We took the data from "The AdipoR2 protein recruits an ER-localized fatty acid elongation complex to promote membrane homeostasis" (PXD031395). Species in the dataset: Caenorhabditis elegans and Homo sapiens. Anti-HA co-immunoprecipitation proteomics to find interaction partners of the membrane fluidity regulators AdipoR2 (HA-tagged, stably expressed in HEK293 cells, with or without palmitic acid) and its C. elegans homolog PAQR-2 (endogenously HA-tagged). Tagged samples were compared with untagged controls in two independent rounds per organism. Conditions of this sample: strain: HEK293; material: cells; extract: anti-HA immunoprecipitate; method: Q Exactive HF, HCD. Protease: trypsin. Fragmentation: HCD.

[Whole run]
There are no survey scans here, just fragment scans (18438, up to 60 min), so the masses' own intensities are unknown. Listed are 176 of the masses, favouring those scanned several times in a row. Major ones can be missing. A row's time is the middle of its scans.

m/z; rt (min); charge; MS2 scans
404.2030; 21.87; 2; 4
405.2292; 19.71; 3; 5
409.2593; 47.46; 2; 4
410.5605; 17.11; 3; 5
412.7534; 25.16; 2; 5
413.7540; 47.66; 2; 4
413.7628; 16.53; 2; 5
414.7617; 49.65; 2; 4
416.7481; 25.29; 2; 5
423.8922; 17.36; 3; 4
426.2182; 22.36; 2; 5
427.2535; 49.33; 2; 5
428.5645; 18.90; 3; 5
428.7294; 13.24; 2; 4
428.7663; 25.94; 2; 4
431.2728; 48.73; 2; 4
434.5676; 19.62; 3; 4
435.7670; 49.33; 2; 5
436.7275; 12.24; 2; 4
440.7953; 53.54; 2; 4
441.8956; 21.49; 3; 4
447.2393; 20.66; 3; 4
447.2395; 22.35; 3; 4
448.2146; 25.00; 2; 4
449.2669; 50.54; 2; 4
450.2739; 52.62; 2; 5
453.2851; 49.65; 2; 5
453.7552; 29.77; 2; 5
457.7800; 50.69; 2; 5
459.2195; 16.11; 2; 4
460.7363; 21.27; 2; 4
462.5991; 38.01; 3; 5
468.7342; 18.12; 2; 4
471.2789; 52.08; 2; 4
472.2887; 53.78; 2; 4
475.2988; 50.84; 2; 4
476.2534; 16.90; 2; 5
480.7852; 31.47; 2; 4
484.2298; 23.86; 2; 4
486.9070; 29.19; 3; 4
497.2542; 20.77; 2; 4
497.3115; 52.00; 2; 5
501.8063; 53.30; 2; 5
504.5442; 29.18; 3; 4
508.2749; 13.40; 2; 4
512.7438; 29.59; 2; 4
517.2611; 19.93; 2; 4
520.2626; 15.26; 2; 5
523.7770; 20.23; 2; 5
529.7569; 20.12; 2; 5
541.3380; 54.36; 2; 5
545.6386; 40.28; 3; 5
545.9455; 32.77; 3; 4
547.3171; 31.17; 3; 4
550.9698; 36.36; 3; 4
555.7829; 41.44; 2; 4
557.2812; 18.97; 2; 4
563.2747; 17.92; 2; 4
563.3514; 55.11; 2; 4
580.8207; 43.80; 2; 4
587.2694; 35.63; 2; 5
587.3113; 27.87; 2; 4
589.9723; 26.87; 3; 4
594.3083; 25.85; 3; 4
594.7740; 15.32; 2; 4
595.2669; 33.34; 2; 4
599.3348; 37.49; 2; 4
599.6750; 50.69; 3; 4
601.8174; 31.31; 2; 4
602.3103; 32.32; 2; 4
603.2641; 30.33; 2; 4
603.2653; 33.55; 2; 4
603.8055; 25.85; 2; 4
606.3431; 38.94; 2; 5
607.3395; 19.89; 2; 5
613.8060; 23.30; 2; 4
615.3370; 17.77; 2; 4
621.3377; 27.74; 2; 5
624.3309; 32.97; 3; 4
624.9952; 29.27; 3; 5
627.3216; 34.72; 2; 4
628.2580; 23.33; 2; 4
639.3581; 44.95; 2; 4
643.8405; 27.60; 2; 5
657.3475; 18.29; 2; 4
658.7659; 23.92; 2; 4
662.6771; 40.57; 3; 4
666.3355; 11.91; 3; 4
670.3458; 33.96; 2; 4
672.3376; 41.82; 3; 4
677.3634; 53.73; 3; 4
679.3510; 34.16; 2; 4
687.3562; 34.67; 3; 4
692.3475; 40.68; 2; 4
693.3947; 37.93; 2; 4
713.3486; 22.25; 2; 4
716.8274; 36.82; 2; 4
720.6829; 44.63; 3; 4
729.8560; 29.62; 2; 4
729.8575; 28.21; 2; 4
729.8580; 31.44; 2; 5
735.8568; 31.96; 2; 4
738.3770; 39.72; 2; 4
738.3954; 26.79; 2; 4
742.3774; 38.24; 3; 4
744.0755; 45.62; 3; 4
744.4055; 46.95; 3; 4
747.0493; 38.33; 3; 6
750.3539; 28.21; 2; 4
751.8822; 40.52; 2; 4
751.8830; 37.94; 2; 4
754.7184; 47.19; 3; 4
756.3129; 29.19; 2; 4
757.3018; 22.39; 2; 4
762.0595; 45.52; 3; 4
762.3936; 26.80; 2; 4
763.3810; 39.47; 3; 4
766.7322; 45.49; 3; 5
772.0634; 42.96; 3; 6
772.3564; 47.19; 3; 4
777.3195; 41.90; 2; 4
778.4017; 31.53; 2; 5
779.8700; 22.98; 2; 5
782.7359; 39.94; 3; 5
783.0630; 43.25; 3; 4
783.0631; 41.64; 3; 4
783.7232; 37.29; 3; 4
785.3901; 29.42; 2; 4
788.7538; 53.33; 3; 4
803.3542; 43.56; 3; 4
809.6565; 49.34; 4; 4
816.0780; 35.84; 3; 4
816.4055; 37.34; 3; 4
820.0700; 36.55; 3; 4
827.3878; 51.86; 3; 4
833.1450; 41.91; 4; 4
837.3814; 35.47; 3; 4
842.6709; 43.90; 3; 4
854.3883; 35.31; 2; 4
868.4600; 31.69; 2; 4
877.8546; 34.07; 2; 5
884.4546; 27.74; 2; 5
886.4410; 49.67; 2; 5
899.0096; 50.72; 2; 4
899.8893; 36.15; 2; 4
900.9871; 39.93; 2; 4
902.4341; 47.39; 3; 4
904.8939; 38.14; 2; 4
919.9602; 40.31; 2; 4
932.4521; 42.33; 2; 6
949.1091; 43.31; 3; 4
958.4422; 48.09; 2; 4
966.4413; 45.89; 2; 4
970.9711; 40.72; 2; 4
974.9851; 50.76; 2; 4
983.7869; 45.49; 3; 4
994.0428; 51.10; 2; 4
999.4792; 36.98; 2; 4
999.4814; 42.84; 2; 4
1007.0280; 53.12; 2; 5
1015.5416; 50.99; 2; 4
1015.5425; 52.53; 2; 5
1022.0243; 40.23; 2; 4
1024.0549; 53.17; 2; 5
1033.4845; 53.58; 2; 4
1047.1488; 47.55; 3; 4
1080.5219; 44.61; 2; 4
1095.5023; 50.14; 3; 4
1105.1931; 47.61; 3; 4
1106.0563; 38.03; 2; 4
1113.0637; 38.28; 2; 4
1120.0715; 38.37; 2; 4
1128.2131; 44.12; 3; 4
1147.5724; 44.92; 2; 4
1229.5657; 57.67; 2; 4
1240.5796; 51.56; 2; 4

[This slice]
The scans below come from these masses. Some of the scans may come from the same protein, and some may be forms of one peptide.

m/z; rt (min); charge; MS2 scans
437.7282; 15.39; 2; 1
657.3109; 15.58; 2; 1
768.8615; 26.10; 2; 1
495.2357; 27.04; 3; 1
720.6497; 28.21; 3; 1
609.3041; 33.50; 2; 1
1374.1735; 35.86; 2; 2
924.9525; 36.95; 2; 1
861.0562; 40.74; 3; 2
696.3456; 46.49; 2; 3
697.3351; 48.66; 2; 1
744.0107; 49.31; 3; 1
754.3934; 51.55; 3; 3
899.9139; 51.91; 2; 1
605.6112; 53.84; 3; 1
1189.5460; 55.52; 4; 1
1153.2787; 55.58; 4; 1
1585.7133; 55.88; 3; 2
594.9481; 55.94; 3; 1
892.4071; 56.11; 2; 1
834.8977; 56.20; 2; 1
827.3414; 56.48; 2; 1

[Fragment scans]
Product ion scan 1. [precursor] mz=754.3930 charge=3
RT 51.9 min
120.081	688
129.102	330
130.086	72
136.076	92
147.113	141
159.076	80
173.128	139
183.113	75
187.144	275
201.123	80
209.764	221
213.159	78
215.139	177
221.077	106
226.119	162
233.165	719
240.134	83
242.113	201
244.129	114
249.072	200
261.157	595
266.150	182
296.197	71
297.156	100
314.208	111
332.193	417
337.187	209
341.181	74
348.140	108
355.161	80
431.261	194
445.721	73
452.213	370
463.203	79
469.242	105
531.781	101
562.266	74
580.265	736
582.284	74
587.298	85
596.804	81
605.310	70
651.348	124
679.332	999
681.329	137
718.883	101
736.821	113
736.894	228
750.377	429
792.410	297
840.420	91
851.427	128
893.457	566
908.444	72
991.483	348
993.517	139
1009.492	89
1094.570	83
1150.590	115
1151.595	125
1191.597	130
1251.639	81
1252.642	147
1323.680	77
What each peak is: y1 (147.113) | y3 (332.193) | y4 (431.261) | y5 (580.265) | y6 (679.332) | y7 (792.410) | y8 (893.457) | y11 (1150.590) | y12 (1251.639) | b2 (261.157) | b8 (840.420) | y1-H2O (129.102) | y1-NH3 (130.086) | y2-NH3 (244.129) | a2 (233.165) | int TG (159.076) | int TV-CO (173.128) | int TV-H2O (183.113) | int TI-CO (187.144) | int TV (201.123) | int IV (213.159) | int TI (215.139) | int VC(+45.99)-CO (221.077) | int PAA (240.134) | int VC(+45.99) (249.072) | int PPA (266.150) | int VTI-H2O (296.197) | int VTI (314.208) | int PPAA (337.187) | int VC(+45.99)V (348.140) | int PAAD (355.161) | int PPAAD (452.213) | int TIVC(+45.99) (463.203) | int PAADQV (582.284) | immonium F (120.081) | y11 M+1 (1151.595)
Match: IFPPAADQVATGTVTIVC(+45.99)VANK (0.99)

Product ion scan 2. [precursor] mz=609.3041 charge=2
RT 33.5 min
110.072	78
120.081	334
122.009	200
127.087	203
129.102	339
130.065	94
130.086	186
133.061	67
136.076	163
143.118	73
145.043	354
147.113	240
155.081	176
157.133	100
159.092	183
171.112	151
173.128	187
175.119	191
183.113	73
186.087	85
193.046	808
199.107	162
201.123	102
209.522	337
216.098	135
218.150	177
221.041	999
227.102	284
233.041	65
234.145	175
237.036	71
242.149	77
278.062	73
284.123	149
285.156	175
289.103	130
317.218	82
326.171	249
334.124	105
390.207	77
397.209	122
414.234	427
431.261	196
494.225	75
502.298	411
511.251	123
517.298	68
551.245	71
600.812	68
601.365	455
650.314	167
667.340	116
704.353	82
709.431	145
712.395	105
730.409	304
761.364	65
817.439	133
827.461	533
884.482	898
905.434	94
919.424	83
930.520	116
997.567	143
What each peak is: y1 (147.113) | y2 (218.150) | y3 (317.218) | y4 (431.261) | y5 (502.298) | y6 (601.365) | y7 (730.409) | y8 (827.461) | y8++ (414.234) | y9 (884.482) | y10 (997.567) | b2 (221.041) | b3 (334.124) | y1-H2O (129.102) | y1-NH3 (130.086) | y2-NH3 (201.123) | y7-H2O (712.395) | a1 (122.009) | a2 (193.046) | int GP-CO (127.087) | int LG-CO (143.118) | int GP (155.081) | int LG (171.112) | int AN (186.087) | int PE-CO (199.107) | int PE (227.102) | int ALG (242.149) | int GPE (284.123) | int VAN (285.156) | int PEV (326.171) | int LGPE (397.209) | int PEVAN (511.251)
Match: C(+45.99)ALGPEVANVAK (0.99)
Source protein: Polymeric immunoglobulin receptor (PIGR, P01833)

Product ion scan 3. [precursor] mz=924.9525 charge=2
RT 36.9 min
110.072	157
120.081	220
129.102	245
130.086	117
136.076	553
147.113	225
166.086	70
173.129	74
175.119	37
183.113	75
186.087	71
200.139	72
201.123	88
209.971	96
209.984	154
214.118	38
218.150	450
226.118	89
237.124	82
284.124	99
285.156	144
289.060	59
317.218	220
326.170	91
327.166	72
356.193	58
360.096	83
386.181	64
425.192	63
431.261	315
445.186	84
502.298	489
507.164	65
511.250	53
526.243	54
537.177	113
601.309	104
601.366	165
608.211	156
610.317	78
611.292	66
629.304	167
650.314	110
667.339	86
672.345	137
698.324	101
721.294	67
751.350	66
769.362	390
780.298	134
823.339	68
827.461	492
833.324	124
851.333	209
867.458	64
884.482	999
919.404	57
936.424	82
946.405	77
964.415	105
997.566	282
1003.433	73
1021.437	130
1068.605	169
What each peak is: y1 (147.113) | y2 (218.150) | y3 (317.218) | y4 (431.261) | y5 (502.298) | y6 (601.366) | y8 (827.461) | y9 (884.482) | y10 (997.566) | y11 (1068.605) | b6 (629.304) | y1-H2O (129.102) | y1-NH3 (130.086) | y2-H2O (200.139) | y2-NH3 (201.123) | y9-NH3 (867.458) | b3-H2O (226.118) | b4-H2O (327.166) | b6-H2O (611.292) | a6 (601.309) | int AN (186.087) | int NV (214.118) | int GPE (284.124) | int VAN (285.156) | int PEV (326.170) | int ANVA (356.193) | int TFH (386.181) | int PEVAN (511.250) | int PEVANV (610.317) | immonium H (110.072) | immonium F (120.081)
Match: GSVTFHC(+45.99)ALGPEVANVAK picked at isotope +3 (0.99)
Source protein: Polymeric immunoglobulin receptor (PIGR, P01833)

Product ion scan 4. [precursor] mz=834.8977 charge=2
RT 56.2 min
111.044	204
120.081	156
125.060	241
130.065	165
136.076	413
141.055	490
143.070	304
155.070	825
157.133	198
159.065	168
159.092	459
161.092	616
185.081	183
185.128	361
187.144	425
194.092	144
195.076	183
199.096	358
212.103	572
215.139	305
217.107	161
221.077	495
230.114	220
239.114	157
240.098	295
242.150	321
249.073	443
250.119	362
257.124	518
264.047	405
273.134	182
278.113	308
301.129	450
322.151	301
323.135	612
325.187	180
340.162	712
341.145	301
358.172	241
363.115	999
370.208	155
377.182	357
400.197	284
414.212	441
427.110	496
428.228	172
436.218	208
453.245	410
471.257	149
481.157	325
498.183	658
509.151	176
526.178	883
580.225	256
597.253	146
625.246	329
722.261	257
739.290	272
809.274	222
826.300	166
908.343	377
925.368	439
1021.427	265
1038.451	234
What each peak is: y2 (161.092) | b2 (249.073) | b3 (363.115) | b4 (526.178) | b5 (625.246) | b6 (739.290) | b7 (925.368) | b8 (1038.451) | b4-NH3 (509.151) | b6-NH3 (722.261) | b7-NH3 (908.343) | b8-NH3 (1021.427) | a2 (221.077) | a4 (498.183) | a5 (597.253) | int QQT-H2O (340.162) | int QQT (358.172) | int IQQ (370.208) | int NYV (377.182) | int VNW (400.197) | int NWI (414.212) | int C(+45.99)NY (427.110) | int WIQ (428.228) | int IQQT (471.257) | immonium Y (136.076) | immonium W (159.092)
Match: VC(+45.99)NYVNWIQQTIAA (0.99)
Source protein: Trypsin (P00761, Sus scrofa), a common contaminant

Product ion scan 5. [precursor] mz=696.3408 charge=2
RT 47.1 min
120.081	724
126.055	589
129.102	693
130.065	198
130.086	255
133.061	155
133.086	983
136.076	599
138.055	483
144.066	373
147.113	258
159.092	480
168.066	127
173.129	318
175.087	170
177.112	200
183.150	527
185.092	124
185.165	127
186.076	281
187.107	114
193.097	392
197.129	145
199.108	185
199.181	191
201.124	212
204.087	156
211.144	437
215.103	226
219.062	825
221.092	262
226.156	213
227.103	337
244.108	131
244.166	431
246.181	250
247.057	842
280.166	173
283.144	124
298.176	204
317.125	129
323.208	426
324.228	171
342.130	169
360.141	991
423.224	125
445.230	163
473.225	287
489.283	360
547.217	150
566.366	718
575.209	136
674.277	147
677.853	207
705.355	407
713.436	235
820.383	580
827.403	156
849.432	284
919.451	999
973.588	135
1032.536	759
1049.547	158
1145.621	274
What each peak is: y1 (147.113) | y2 (246.181) | y4 (489.283) | y6 (705.355) | y7 (820.383) | y8 (919.451) | y9 (1032.536) | y10 (1145.621) | b2 (247.057) | b3 (360.141) | b4 (473.225) | y1-H2O (129.102) | y1-NH3 (130.086) | b3-H2O (342.130) | a2 (219.062) | a4 (445.230) | int PLL (324.228) | immonium W (159.092)
Match: C(+45.99)PLLVDSEGWVK (0.99)
Source protein: Polymeric immunoglobulin receptor (PIGR, P01833)

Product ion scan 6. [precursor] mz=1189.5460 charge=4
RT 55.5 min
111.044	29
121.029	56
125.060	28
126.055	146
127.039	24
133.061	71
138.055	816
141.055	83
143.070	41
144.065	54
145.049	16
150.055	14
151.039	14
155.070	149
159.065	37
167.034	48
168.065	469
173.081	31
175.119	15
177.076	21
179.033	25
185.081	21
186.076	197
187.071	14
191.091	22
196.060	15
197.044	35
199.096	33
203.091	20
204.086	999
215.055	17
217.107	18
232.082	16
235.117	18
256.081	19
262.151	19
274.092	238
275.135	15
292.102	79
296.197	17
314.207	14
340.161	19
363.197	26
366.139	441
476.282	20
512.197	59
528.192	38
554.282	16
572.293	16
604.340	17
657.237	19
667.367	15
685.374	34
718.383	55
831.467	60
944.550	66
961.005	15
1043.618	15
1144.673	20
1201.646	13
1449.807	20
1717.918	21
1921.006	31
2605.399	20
What each peak is: none made
Match: unassigned

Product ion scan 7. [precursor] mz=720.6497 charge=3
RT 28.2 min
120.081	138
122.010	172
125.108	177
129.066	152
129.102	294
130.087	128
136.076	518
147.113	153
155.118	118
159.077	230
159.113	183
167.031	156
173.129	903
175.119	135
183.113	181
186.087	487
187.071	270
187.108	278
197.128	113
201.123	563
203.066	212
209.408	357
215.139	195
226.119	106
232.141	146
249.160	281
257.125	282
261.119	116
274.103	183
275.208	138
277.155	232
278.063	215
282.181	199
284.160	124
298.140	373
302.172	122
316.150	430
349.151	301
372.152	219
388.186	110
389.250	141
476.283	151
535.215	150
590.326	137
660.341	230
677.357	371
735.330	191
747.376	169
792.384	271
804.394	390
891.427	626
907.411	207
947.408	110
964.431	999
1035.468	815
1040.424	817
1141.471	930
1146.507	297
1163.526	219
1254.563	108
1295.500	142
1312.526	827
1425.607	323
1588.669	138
What each peak is: y1 (147.113) | y2 (275.208) | y3 (389.250) | y4 (476.283) | y5 (590.326) | y6 (677.357) | y7 (792.384) | y8 (907.411) | y9 (964.431) | y10 (1035.468) | y11 (1163.526) | y12 (1312.526) | y13 (1425.607) | y14 (1588.669) | b2 (201.123) | b3 (316.150) | b7 (735.330) | y1-H2O (129.102) | y1-NH3 (130.087) | y7-NH3++ (388.186) | y9-NH3 (947.408) | y11-NH3 (1146.507) | y12-NH3 (1295.500) | b2-H2O (183.113) | b3-H2O (298.140) | a2 (173.129) | int AG (129.066) | int DA-CO (159.077) | int GQ (186.087) | int DA (187.071) | int SD (203.066) | int YL-CO (249.160) | int AGQ (257.125) | int SDA (274.103) | int YL (277.155) | int C(+45.99)Q (278.063) | int GQY (349.151) | int DAGQ (372.152) | immonium Y (136.076)
Match: LSDAGQYLC(+45.99)QAGDDSNSNKK (0.99)
Source protein: Polymeric immunoglobulin receptor (PIGR, P01833)

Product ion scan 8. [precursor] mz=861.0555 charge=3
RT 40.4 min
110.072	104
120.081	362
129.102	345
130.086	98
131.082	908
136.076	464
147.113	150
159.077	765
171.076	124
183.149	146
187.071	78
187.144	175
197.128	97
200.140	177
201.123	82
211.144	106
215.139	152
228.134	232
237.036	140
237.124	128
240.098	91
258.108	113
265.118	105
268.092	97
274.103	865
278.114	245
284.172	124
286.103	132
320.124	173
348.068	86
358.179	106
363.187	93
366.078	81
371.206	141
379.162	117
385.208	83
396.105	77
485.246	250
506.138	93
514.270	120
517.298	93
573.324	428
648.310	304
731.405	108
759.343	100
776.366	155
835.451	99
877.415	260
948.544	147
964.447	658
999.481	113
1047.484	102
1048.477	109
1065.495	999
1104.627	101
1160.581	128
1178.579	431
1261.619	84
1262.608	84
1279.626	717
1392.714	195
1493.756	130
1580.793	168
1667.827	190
What each peak is: y1 (147.113) | y2 (284.172) | y3 (371.206) | y4 (485.246) | y5 (648.310) | y6 (776.366) | y7 (877.415) | y8 (964.447) | y9 (1065.495) | y10 (1178.579) | y11 (1279.626) | y12 (1392.714) | y13 (1493.756) | y14 (1580.793) | y15 (1667.827) | b2 (159.077) | b3 (274.103) | y1-H2O (129.102) | y1-NH3 (130.086) | y6-NH3 (759.343) | y9-H2O (1047.484) | y9-NH3 (1048.477) | y11-H2O (1261.619) | y11-NH3 (1262.608) | b5-H2O (506.138) | a2 (131.082) | int AD (187.071) | int TL-CO (187.144) | int TL-H2O (197.128) | int NL-CO (200.140) | int LS (201.123) | int TL (215.139) | int NL (228.134) | int TY-CO (237.124) | int TY (265.118) | int YN (278.114) | int DC(+45.99)T-H2O (348.068) | int DC(+45.99)T (366.078) | int TYN (379.162) | immonium H (110.072) | immonium Y (136.076)
Match: SADC(+45.99)TYNLSSTLTLTSTQYNSHK (0.99)

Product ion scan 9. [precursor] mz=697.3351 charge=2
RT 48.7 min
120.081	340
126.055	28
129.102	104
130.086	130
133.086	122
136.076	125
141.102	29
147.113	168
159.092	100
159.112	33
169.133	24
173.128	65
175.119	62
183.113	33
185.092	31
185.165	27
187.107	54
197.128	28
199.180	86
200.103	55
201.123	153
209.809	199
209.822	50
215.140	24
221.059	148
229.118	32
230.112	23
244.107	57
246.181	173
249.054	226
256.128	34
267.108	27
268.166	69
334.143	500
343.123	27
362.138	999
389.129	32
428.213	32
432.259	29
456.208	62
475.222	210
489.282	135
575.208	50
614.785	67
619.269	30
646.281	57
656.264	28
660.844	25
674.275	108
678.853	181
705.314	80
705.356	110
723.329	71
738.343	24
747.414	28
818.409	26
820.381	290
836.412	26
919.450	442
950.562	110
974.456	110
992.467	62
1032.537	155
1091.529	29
Against scan 5, the neutral mass is about 1.99 Da heavier. Recurring here: that scan's y1, y2, y4, y6, y7, y8 and y9. Shifted by that mass: that scan's b3 to 362.138, b4 to 475.222.
What each peak is: y1 (147.113) | y2 (246.181) | y3 (432.259) | y4 (489.282) | y6 (705.356) | y7 (820.381) | y8 (919.450) | y9 (1032.537) | b2 (249.054) | b3 (362.138) | b4 (475.222) | y1-H2O (129.102) | y1-NH3 (130.086) | a2 (221.059) | a3 (334.143) | int GW (244.107) | int DSEG (389.129) | immonium W (159.092)
Match: C(+47.98)PLLVDSEGWVK (0.85)
Source protein: Polymeric immunoglobulin receptor (PIGR, P01833)

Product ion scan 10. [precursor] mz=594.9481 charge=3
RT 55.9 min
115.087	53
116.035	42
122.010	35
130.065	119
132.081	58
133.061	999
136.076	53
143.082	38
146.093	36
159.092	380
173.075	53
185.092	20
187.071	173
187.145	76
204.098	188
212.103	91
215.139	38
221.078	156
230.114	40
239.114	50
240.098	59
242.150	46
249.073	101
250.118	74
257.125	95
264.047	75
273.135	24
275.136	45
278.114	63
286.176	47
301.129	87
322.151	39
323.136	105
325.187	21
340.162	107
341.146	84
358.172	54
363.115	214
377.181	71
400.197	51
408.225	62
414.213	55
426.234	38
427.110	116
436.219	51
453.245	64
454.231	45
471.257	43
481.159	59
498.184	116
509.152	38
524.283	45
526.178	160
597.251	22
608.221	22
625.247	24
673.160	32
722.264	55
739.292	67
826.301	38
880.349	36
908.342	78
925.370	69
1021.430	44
Relative to scan 4, this peptide measures about 114.04 Da heavier. Shared peaks include that scan's b2, b3, b4, b5, b6 and b7. Moved by the same mass: scan 4's y2 to 275.136 (y3 here).
What each peak is: y1 (133.061) | y2 (204.098) | y3 (275.136) | b2 (249.073) | b3 (363.115) | b4 (526.178) | b5 (625.247) | b6 (739.292) | b7 (925.370) | y1-NH3 (116.035) | y2-NH3 (187.071) | y3-H2O (257.125) | y5-H2O (471.257) | b4-NH3 (509.152) | b5-NH3 (608.221) | b6-NH3 (722.264) | b7-NH3 (908.342) | b8-NH3 (1021.430) | a2 (221.078) | a4 (498.184) | a5 (597.251) | int AA-CO (115.087) | int AA (143.082) | int TI-CO (187.145) | int QT-H2O (212.103) | int TI (215.139) | int QT (230.114) | int IQ (242.150) | int NY-CO (250.118) | int C(+45.99)N (264.047) | int NW-CO (273.135) | int NY (278.114) | int TIA (286.176) | int NW (301.129) | int QQT-H2O (340.162) | int QQT (358.172) | int NYV (377.181) | int VNW (400.197) | int NWI (414.213) | int C(+45.99)NY (427.110) | immonium Y (136.076) | immonium W (159.092)
Match: VC(+45.99)NYVNWIQQTIAAN (0.99)
Source protein: Trypsin (P00761, Sus scrofa), a common contaminant

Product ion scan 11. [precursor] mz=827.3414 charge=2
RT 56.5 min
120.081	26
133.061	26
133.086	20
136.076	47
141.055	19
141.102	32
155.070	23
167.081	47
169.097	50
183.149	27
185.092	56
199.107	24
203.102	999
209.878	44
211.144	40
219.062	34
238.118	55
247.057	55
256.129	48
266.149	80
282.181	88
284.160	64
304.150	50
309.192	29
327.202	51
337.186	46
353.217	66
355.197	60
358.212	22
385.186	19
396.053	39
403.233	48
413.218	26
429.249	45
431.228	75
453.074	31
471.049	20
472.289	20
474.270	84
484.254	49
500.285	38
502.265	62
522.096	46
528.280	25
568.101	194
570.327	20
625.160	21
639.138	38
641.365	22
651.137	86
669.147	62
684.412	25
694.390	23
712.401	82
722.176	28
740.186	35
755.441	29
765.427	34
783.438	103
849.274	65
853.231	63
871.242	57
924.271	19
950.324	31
What each peak is: y2 (203.102) | y3 (304.150) | y8 (871.242) | b2 (169.097) | b3 (256.129) | b4 (355.197) | b5 (502.265) | b7 (712.401) | b8 (783.438) | y2-H2O (185.092) | y8-H2O (853.231) | y9-H2O (924.271) | b3-H2O (238.118) | b4-H2O (337.186) | b5-H2O (484.254) | b7-H2O (694.390) | b8-H2O (765.427) | a2 (141.102) | a4 (327.202) | a5 (474.270) | a8 (755.441) | int PL-CO (183.149) | int TP (199.107) | int PL (211.144) | int PC(+45.99)-CO (219.062) | int PC(+45.99) (247.057) | int PSV-H2O (266.149) | int PLA (282.181) | int PSV (284.160) | int FPL (358.212) | int PC(+45.99)C(+45.99) (396.053) | int FPLA (429.249) | int PSVF (431.228) | int PC(+45.99)C(+45.99)G (453.074) | int C(+45.99)C(+45.99)GD (471.049) | int PSVFP (528.280) | int PC(+45.99)C(+45.99)GD (568.101) | int PSVFPL (641.365) | int PC(+45.99)C(+45.99)GDT (669.147) | immonium F (120.081)
Match: APSVFPLAPC(+45.99)C(+45.99)GDTPS (0.99)

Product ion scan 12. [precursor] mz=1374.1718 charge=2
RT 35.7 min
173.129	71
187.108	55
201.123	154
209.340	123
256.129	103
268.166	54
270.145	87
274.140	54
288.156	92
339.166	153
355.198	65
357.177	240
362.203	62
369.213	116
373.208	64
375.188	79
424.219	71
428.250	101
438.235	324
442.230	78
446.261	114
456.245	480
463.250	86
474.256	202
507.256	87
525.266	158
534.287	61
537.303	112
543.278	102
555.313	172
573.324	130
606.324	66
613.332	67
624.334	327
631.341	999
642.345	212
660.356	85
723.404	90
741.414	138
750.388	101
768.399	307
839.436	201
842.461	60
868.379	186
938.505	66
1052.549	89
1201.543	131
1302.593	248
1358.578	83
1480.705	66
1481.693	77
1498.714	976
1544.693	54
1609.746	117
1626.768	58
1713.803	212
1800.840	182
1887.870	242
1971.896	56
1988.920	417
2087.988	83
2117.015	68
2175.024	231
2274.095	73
What each peak is: y3 (362.203) | y4 (463.250) | y5 (534.287) | y6 (631.341) | y7 (768.399) | y8 (839.436) | y9 (938.505) | y10 (1052.549) | y11 (1201.543) | y12 (1302.593) | y14 (1498.714) | y15 (1626.768) | y16 (1713.803) | y17 (1800.840) | y18 (1887.870) | y19 (1988.920) | y20 (2087.988) | y21 (2175.024) | y22 (2274.095) | b2 (201.123) | b3 (288.156) | b4 (375.188) | b5 (474.256) | b6 (573.324) | b7 (660.356) | b21 (2117.015) | y6-H2O (613.332) | y7-H2O (750.388) | y14-H2O (1480.705) | y14-NH3 (1481.693) | y15-NH3 (1609.746) | y19-NH3 (1971.896) | b3-H2O (270.145) | b4-H2O (357.177) | b5-H2O (456.245) | b6-H2O (555.313) | b7-H2O (642.345) | b8-H2O (741.414) | b9-H2O (842.461) | a2 (173.129) | a5 (446.261) | int SV (187.108) | int SSV-H2O (256.129) | int SSV (274.140) | int SSVV (373.208)
Match: SLSSVVSVTSSSQPVTC(+45.99)NVAHPATNTK (0.99)

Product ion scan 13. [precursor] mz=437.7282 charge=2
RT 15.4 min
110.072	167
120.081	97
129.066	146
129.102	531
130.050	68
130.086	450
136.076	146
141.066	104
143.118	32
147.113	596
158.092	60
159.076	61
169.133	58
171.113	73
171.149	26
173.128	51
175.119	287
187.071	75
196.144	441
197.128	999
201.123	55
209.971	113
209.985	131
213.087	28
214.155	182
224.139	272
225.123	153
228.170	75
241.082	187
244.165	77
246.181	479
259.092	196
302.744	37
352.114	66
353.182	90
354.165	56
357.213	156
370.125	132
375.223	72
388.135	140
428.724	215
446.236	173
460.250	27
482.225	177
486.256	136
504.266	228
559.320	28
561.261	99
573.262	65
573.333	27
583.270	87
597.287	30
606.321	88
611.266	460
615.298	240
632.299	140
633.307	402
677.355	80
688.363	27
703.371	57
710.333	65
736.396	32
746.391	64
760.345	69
What each peak is: y1 (147.113) | y2 (246.181) | y3 (375.223) | y4 (504.266) | y5 (633.307) | y6 (746.391) | y1-H2O (129.102) | y1-NH3 (130.086) | y2-H2O (228.170) | y3-H2O (357.213) | y4-H2O (486.256) | y5-H2O (615.298) | b2-H2O (224.139) | b2-NH3 (225.123) | b3-H2O (353.182) | b3-NH3 (354.165) | b4-H2O (482.225) | b5-H2O (611.266) | b6-H2O (710.333) | a2 (214.155) | prec-H2O++ (428.724) | int EE-H2O (241.082) | int EE (259.092) | int EEE-H2O (370.125) | int EEE (388.135)
Match: QLEEEVK (0.99)
Source protein: Myosin-7 (MYH7, P12883) (or a close relative)

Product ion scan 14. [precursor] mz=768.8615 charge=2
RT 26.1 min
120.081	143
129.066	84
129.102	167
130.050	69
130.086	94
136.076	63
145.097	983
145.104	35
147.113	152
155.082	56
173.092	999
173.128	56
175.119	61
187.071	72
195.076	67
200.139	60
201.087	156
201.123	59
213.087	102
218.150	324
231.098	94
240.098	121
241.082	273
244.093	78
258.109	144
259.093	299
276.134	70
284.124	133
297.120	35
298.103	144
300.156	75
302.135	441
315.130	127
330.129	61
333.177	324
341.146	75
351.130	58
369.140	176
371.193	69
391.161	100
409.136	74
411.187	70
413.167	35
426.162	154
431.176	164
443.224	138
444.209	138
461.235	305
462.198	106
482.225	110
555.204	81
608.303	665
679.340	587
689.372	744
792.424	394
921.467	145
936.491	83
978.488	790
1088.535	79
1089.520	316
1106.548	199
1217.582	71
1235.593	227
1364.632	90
What each peak is: y1 (147.113) | y2 (218.150) | y3 (333.177) | y4 (461.235) | y5 (608.303) | y6 (679.340) | y7 (792.424) | y8 (921.467) | y9 (978.488) | y10 (1106.548) | y11 (1235.593) | y12 (1364.632) | b2 (173.092) | b3 (302.135) | b4 (431.176) | y1-H2O (129.102) | y1-NH3 (130.086) | y2-H2O (200.139) | y2-NH3 (201.123) | y4-H2O (443.224) | y4-NH3 (444.209) | y10-H2O (1088.535) | y10-NH3 (1089.520) | y11-H2O (1217.582) | b2-H2O (155.082) | b3-H2O (284.124) | b4-H2O (413.167) | a2 (145.097) | int GE (187.071) | int AE (201.087) | int EE-CO (231.098) | int EQ-H2O (240.098) | int EE-H2O (241.082) | int QD (244.093) | int EQ (258.109) | int EE (259.093) | int FQ (276.134) | int EQG-H2O (297.120) | int GEL (300.156) | int EQG (315.130) | int AEE (330.129) | int GELA (371.193) | int FQD (391.161) | int AFQD (462.198) | immonium F (120.081)
Match: TAEEQGELAFQDAK (0.99)
Source protein: Keratin, type II cytoskeletal 80 (KRT80, Q6KB66) (or a close relative), a common contaminant

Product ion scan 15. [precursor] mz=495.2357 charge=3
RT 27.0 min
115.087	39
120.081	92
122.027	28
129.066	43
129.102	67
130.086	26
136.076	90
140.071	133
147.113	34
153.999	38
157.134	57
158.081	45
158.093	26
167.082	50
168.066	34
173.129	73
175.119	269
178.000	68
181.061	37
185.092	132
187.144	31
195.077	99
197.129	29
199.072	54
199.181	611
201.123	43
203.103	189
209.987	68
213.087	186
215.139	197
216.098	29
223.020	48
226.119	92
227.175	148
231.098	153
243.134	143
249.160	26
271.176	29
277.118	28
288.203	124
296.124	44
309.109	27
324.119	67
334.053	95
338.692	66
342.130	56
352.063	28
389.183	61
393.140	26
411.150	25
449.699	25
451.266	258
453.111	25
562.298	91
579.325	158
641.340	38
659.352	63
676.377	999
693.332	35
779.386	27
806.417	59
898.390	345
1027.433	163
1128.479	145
What each peak is: none made
Match: no reliable match

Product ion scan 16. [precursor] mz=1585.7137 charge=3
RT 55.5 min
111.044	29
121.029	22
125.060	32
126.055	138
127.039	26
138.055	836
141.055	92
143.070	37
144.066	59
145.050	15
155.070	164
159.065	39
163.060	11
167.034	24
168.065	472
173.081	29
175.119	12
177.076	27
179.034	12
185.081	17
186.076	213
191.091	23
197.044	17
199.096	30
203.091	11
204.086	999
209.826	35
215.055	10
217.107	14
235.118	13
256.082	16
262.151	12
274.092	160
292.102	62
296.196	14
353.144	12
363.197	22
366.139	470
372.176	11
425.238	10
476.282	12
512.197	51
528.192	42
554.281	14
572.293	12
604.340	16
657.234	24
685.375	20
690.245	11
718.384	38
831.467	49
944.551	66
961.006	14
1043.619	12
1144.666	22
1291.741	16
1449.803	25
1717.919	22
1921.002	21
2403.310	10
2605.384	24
What each peak is: none made
Match: no confident match

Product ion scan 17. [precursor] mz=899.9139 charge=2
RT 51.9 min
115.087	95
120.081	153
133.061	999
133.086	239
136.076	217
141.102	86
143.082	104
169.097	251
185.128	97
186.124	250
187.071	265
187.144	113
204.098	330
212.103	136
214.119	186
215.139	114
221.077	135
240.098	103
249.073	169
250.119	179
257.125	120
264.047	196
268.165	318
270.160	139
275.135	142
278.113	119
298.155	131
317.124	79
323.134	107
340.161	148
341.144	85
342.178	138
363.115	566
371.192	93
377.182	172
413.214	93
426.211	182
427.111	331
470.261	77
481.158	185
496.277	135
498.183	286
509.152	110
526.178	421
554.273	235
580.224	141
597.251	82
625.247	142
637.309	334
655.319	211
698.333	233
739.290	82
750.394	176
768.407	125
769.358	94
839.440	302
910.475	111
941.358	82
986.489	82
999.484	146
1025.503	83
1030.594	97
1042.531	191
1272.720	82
Against scan 10, this peptide measures about 15.99 Da heavier. The peaks in common include that scan's b2, b3, b4, b5, b6, y1, y2 and y3. Shifted by that mass: that scan's b7 to 941.358.
What each peak is: y1 (133.061) | y2 (204.098) | y3 (275.135) | b2 (249.073) | b3 (363.115) | b4 (526.178) | b5 (625.247) | b6 (739.290) | b7 (941.358) | y2-NH3 (187.071) | y3-H2O (257.125) | y4-NH3 (371.192) | y9-H2O (1042.531) | b4-NH3 (509.152) | a2 (221.077) | a4 (498.183) | a5 (597.251) | int NYV (377.182) | int C(+45.99)NY (427.111) | immonium Y (136.076)
Match: VC(+45.99)NYVNW(+15.99)IQQTIAAN (0.90)
Source protein: Trypsin (P00761, Sus scrofa), a common contaminant

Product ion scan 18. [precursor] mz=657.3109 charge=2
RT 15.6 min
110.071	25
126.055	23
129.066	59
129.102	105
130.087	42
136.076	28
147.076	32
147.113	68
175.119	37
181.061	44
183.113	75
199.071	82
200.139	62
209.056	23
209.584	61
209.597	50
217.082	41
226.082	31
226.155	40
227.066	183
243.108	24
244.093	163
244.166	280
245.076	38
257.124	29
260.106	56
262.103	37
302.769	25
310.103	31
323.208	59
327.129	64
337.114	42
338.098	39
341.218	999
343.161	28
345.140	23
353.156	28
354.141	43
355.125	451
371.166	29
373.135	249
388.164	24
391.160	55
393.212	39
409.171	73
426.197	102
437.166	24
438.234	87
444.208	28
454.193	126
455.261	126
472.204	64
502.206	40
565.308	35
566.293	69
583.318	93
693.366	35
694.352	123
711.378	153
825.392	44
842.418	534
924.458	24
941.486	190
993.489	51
What each peak is: y1 (147.113) | y2 (244.166) | y3 (341.218) | y4 (455.261) | y5 (583.318) | y6 (711.378) | y7 (842.418) | y8 (941.486) | b2 (245.076) | b3 (373.135) | b4 (472.204) | y1-H2O (129.102) | y1-NH3 (130.087) | y2-H2O (226.155) | y3-H2O (323.208) | y4-NH3 (438.234) | y5-NH3 (566.293) | y6-NH3 (694.352) | y7-NH3 (825.392) | y8-NH3 (924.458) | b2-H2O (227.066) | b3-H2O (355.125) | b4-H2O (454.193) | a2 (217.082) | a3 (345.140) | a4 (444.208) | int QN (243.108) | int DQ (244.093) | int QQ (257.124) | int MQ (260.106) | int DQV (343.161) | int QQN (371.166) | int MQQ (388.164) | int MQQN (502.206)
Match: EDQVMQQNPPK (0.99)
Source protein: Myosin-7 (MYH7, P12883)

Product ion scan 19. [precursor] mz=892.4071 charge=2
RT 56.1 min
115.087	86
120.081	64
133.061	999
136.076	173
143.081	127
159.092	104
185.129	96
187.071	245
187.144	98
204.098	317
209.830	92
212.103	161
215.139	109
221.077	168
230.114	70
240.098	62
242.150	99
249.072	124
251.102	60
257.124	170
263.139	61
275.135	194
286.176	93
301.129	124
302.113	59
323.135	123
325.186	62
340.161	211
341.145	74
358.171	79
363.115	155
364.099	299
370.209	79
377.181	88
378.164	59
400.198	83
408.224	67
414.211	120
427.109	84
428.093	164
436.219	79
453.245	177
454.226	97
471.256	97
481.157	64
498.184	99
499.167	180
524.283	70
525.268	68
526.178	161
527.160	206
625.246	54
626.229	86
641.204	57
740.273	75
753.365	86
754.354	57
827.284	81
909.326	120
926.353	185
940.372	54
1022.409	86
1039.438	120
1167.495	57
Compared with scan 10, this peptide measures about 0.98 Da heavier. The peaks in common include scan 10's b2, y1, y2 and y3. Shifted by that mass: that scan's b3 to 364.099, b4 to 527.160, b5 to 626.229, b6 to 740.273, b7 to 926.353.
What each peak is: y1 (133.061) | y2 (204.098) | y3 (275.135) | b2 (249.072) | b3 (364.099) | b4 (527.160) | b5 (626.229) | b6 (740.273) | b7 (926.353) | b8 (1039.438) | b9 (1167.495) | y2-NH3 (187.071) | y3-H2O (257.124) | y4-H2O (370.209) | y5-H2O (471.256) | b7-NH3 (909.326) | b8-NH3 (1022.409) | a2 (221.077) | a4 (499.167) | int AA-CO (115.087) | int AA (143.081) | int IA (185.129) | int TI-CO (187.144) | int QT-H2O (212.103) | int TI (215.139) | int QT (230.114) | int IQ (242.150) | int YV (263.139) | int TIA (286.176) | int NW (301.129) | int QQT-H2O (340.161) | int QQT (358.171) | int YVN (377.181) | int N(+0.98)YV (378.164) | int VNW (400.198) | int NWI (414.211) | int C(+45.99)N(+0.98)Y (428.093) | immonium Y (136.076) | immonium W (159.092)
Match: VC(+45.99)N(+0.98)YVNWIQQTIAAN (0.55); VC(+45.99)NYVN(+0.98)WIQQTIAAN (0.45)
Source protein: Trypsin (P00761, Sus scrofa), a common contaminant

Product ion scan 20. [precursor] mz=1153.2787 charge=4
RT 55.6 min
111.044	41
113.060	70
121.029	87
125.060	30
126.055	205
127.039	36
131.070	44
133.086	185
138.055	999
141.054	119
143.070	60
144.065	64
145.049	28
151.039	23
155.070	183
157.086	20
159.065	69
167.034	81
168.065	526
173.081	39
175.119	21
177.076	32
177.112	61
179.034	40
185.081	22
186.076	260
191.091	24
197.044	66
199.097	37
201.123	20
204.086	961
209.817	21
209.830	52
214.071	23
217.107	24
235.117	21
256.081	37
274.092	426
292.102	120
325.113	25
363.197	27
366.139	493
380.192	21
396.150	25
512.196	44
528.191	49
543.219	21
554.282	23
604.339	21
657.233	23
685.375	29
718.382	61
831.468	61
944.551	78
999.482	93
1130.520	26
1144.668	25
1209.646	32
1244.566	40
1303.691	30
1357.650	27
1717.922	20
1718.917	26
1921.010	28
What each peak is: none made
Match: not identified

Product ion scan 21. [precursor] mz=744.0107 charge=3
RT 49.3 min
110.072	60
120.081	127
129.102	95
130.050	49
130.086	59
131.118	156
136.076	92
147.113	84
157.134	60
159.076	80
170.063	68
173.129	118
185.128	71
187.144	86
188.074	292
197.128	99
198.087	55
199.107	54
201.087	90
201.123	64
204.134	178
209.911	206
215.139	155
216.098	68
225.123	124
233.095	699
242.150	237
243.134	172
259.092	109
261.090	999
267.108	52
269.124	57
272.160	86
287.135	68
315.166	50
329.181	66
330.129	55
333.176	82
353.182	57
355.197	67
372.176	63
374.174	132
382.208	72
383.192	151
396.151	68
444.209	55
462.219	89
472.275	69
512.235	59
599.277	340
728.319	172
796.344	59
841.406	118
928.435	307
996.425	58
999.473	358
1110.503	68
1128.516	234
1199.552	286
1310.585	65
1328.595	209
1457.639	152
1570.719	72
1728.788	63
What each peak is: y1 (147.113) | y2 (204.134) | y3 (333.176) | y4 (462.219) | y5 (599.277) | y6 (728.319) | y7 (841.406) | y8 (928.435) | y9 (999.473) | y10 (1128.516) | y11 (1199.552) | y12 (1328.595) | y13 (1457.639) | y14 (1570.719) | y16 (1728.788) | b2 (261.090) | b3 (374.174) | y1-H2O (129.102) | y1-NH3 (130.086) | y3-H2O (315.166) | y4-H2O (444.209) | y10-H2O (1110.503) | y12-H2O (1310.585) | a2 (233.095) | int AL-CO (157.134) | int SA (159.076) | int SL-CO (173.129) | int AL (185.128) | int QS-H2O (198.087) | int EA (201.087) | int SL (201.123) | int EL-CO (215.139) | int QS (216.098) | int EL-H2O (225.123) | int LQ (242.150) | int EL (243.134) | int EE (259.092) | int EH (267.108) | int QSA-H2O (269.124) | int SAL (272.160) | int QSA (287.135) | int LQS (329.181) | int EEA (330.129) | int LEE (372.176) | int EHE (396.151) | immonium H (110.072)
Match: MELQSALEEAEASLEHEEGK (0.99)
Source protein: Myosin-7 (MYH7, P12883)

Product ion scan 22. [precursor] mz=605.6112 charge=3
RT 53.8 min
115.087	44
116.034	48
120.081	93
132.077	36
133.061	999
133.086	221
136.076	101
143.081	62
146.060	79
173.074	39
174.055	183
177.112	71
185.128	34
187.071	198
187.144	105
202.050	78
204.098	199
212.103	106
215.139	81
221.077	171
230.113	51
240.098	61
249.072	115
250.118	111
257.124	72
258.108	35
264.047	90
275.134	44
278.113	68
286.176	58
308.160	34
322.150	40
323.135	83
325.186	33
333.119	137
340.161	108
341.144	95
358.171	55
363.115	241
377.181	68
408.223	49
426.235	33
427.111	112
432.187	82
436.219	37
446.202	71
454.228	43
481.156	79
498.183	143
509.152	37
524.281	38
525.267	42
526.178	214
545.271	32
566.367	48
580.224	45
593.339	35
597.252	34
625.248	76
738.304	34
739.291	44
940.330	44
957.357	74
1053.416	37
Compared with scan 10, this peptide measures about 31.99 Da heavier. The peaks in common include that scan's b2, b3, b4, b5, b6, y1, y2 and y3. Moved by the same mass: scan 10's b7 to 957.357.
What each peak is: y1 (133.061) | y2 (204.098) | y3 (275.134) | b2 (249.072) | b3 (363.115) | b4 (526.178) | b5 (625.248) | b6 (739.291) | b7 (957.357) | y1-NH3 (116.034) | y2-NH3 (187.071) | y3-H2O (257.124) | y3-NH3 (258.108) | b4-NH3 (509.152) | b7-NH3 (940.330) | b8-NH3 (1053.416) | a2 (221.077) | a4 (498.183) | a5 (597.252) | int AA-CO (115.087) | int AA (143.081) | int IA (185.128) | int TI-CO (187.144) | int QT-H2O (212.103) | int TI (215.139) | int QT (230.113) | int NY-CO (250.118) | int C(+45.99)N (264.047) | int NY (278.113) | int TIA (286.176) | int NW(+31.99) (333.119) | int QQT-H2O (340.161) | int QQT (358.171) | int NYV (377.181) | int C(+45.99)NY (427.111) | int VNW(+31.99) (432.187) | int NW(+31.99)I (446.202) | int VNW(+31.99)I (545.271) | immonium Y (136.076)
Match: VC(+45.99)NYVNW(+31.99)IQQTIAAN (0.90)
Source protein: Trypsin (P00761, Sus scrofa), a common contaminant

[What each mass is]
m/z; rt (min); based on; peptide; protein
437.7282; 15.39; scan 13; QLEEEVK; MYH7 (or a close relative)
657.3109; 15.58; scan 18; EDQVMQQNPPK; MYH7
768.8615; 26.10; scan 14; TAEEQGELAFQDAK; KRT80 (or a close relative), a contaminant
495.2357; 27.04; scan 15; unlabelled; -
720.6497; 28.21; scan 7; LSDAGQYLC(+45.99)QAGDDSNSNKK; PIGR
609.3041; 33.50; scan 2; C(+45.99)ALGPEVANVAK; PIGR
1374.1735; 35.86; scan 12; SLSSVVSVTSSSQPVTC(+45.99)NVAHPATNTK; -
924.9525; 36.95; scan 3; GSVTFHC(+45.99)ALGPEVANVAK picked at isotope +3; PIGR
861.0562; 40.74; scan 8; SADC(+45.99)TYNLSSTLTLTSTQYNSHK; -
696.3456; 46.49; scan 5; C(+45.99)PLLVDSEGWVK; PIGR
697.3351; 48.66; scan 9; C(+47.98)PLLVDSEGWVK; PIGR
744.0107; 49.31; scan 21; MELQSALEEAEASLEHEEGK; MYH7
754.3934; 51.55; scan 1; IFPPAADQVATGTVTIVC(+45.99)VANK; -
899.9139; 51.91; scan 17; VC(+45.99)NYVNW(+15.99)IQQTIAAN; Trypsin (P00761) of Sus scrofa, a contaminant
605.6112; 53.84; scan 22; VC(+45.99)NYVNW(+31.99)IQQTIAAN; Trypsin (P00761) of Sus scrofa, a contaminant
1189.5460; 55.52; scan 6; unlabelled; -
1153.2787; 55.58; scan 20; unlabelled; -
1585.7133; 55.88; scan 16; unlabelled; -
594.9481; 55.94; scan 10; VC(+45.99)NYVNWIQQTIAAN; Trypsin (P00761) of Sus scrofa, a contaminant
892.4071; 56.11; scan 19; VC(+45.99)N(+0.98)YVNWIQQTIAAN (site uncertain); Trypsin (P00761) of Sus scrofa, a contaminant
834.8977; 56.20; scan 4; VC(+45.99)NYVNWIQQTIAA; Trypsin (P00761) of Sus scrofa, a contaminant
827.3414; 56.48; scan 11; APSVFPLAPC(+45.99)C(+45.99)GDTPS; -

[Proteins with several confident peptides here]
- Scans 2, 3, 5, 7 and 9: 4 peptides of Polymeric immunoglobulin receptor (PIGR, P01833). These scans cover residues 212-231, 251-268 and 395-406 of its 764 residues.
- Scans 4, 10, 17, 19 and 22: 2 peptides of Trypsin (P00761, Sus scrofa), a common contaminant. These scans cover residues 217-231 of its 231 residues.
- Scans 13, 18 and 21: 3 peptides of Myosin-7 (MYH7, P12883). These scans cover residues 73-83, 1318-1324 and 1538-1557 of its 1935 residues. 1 of the peptides could also come from a close relative.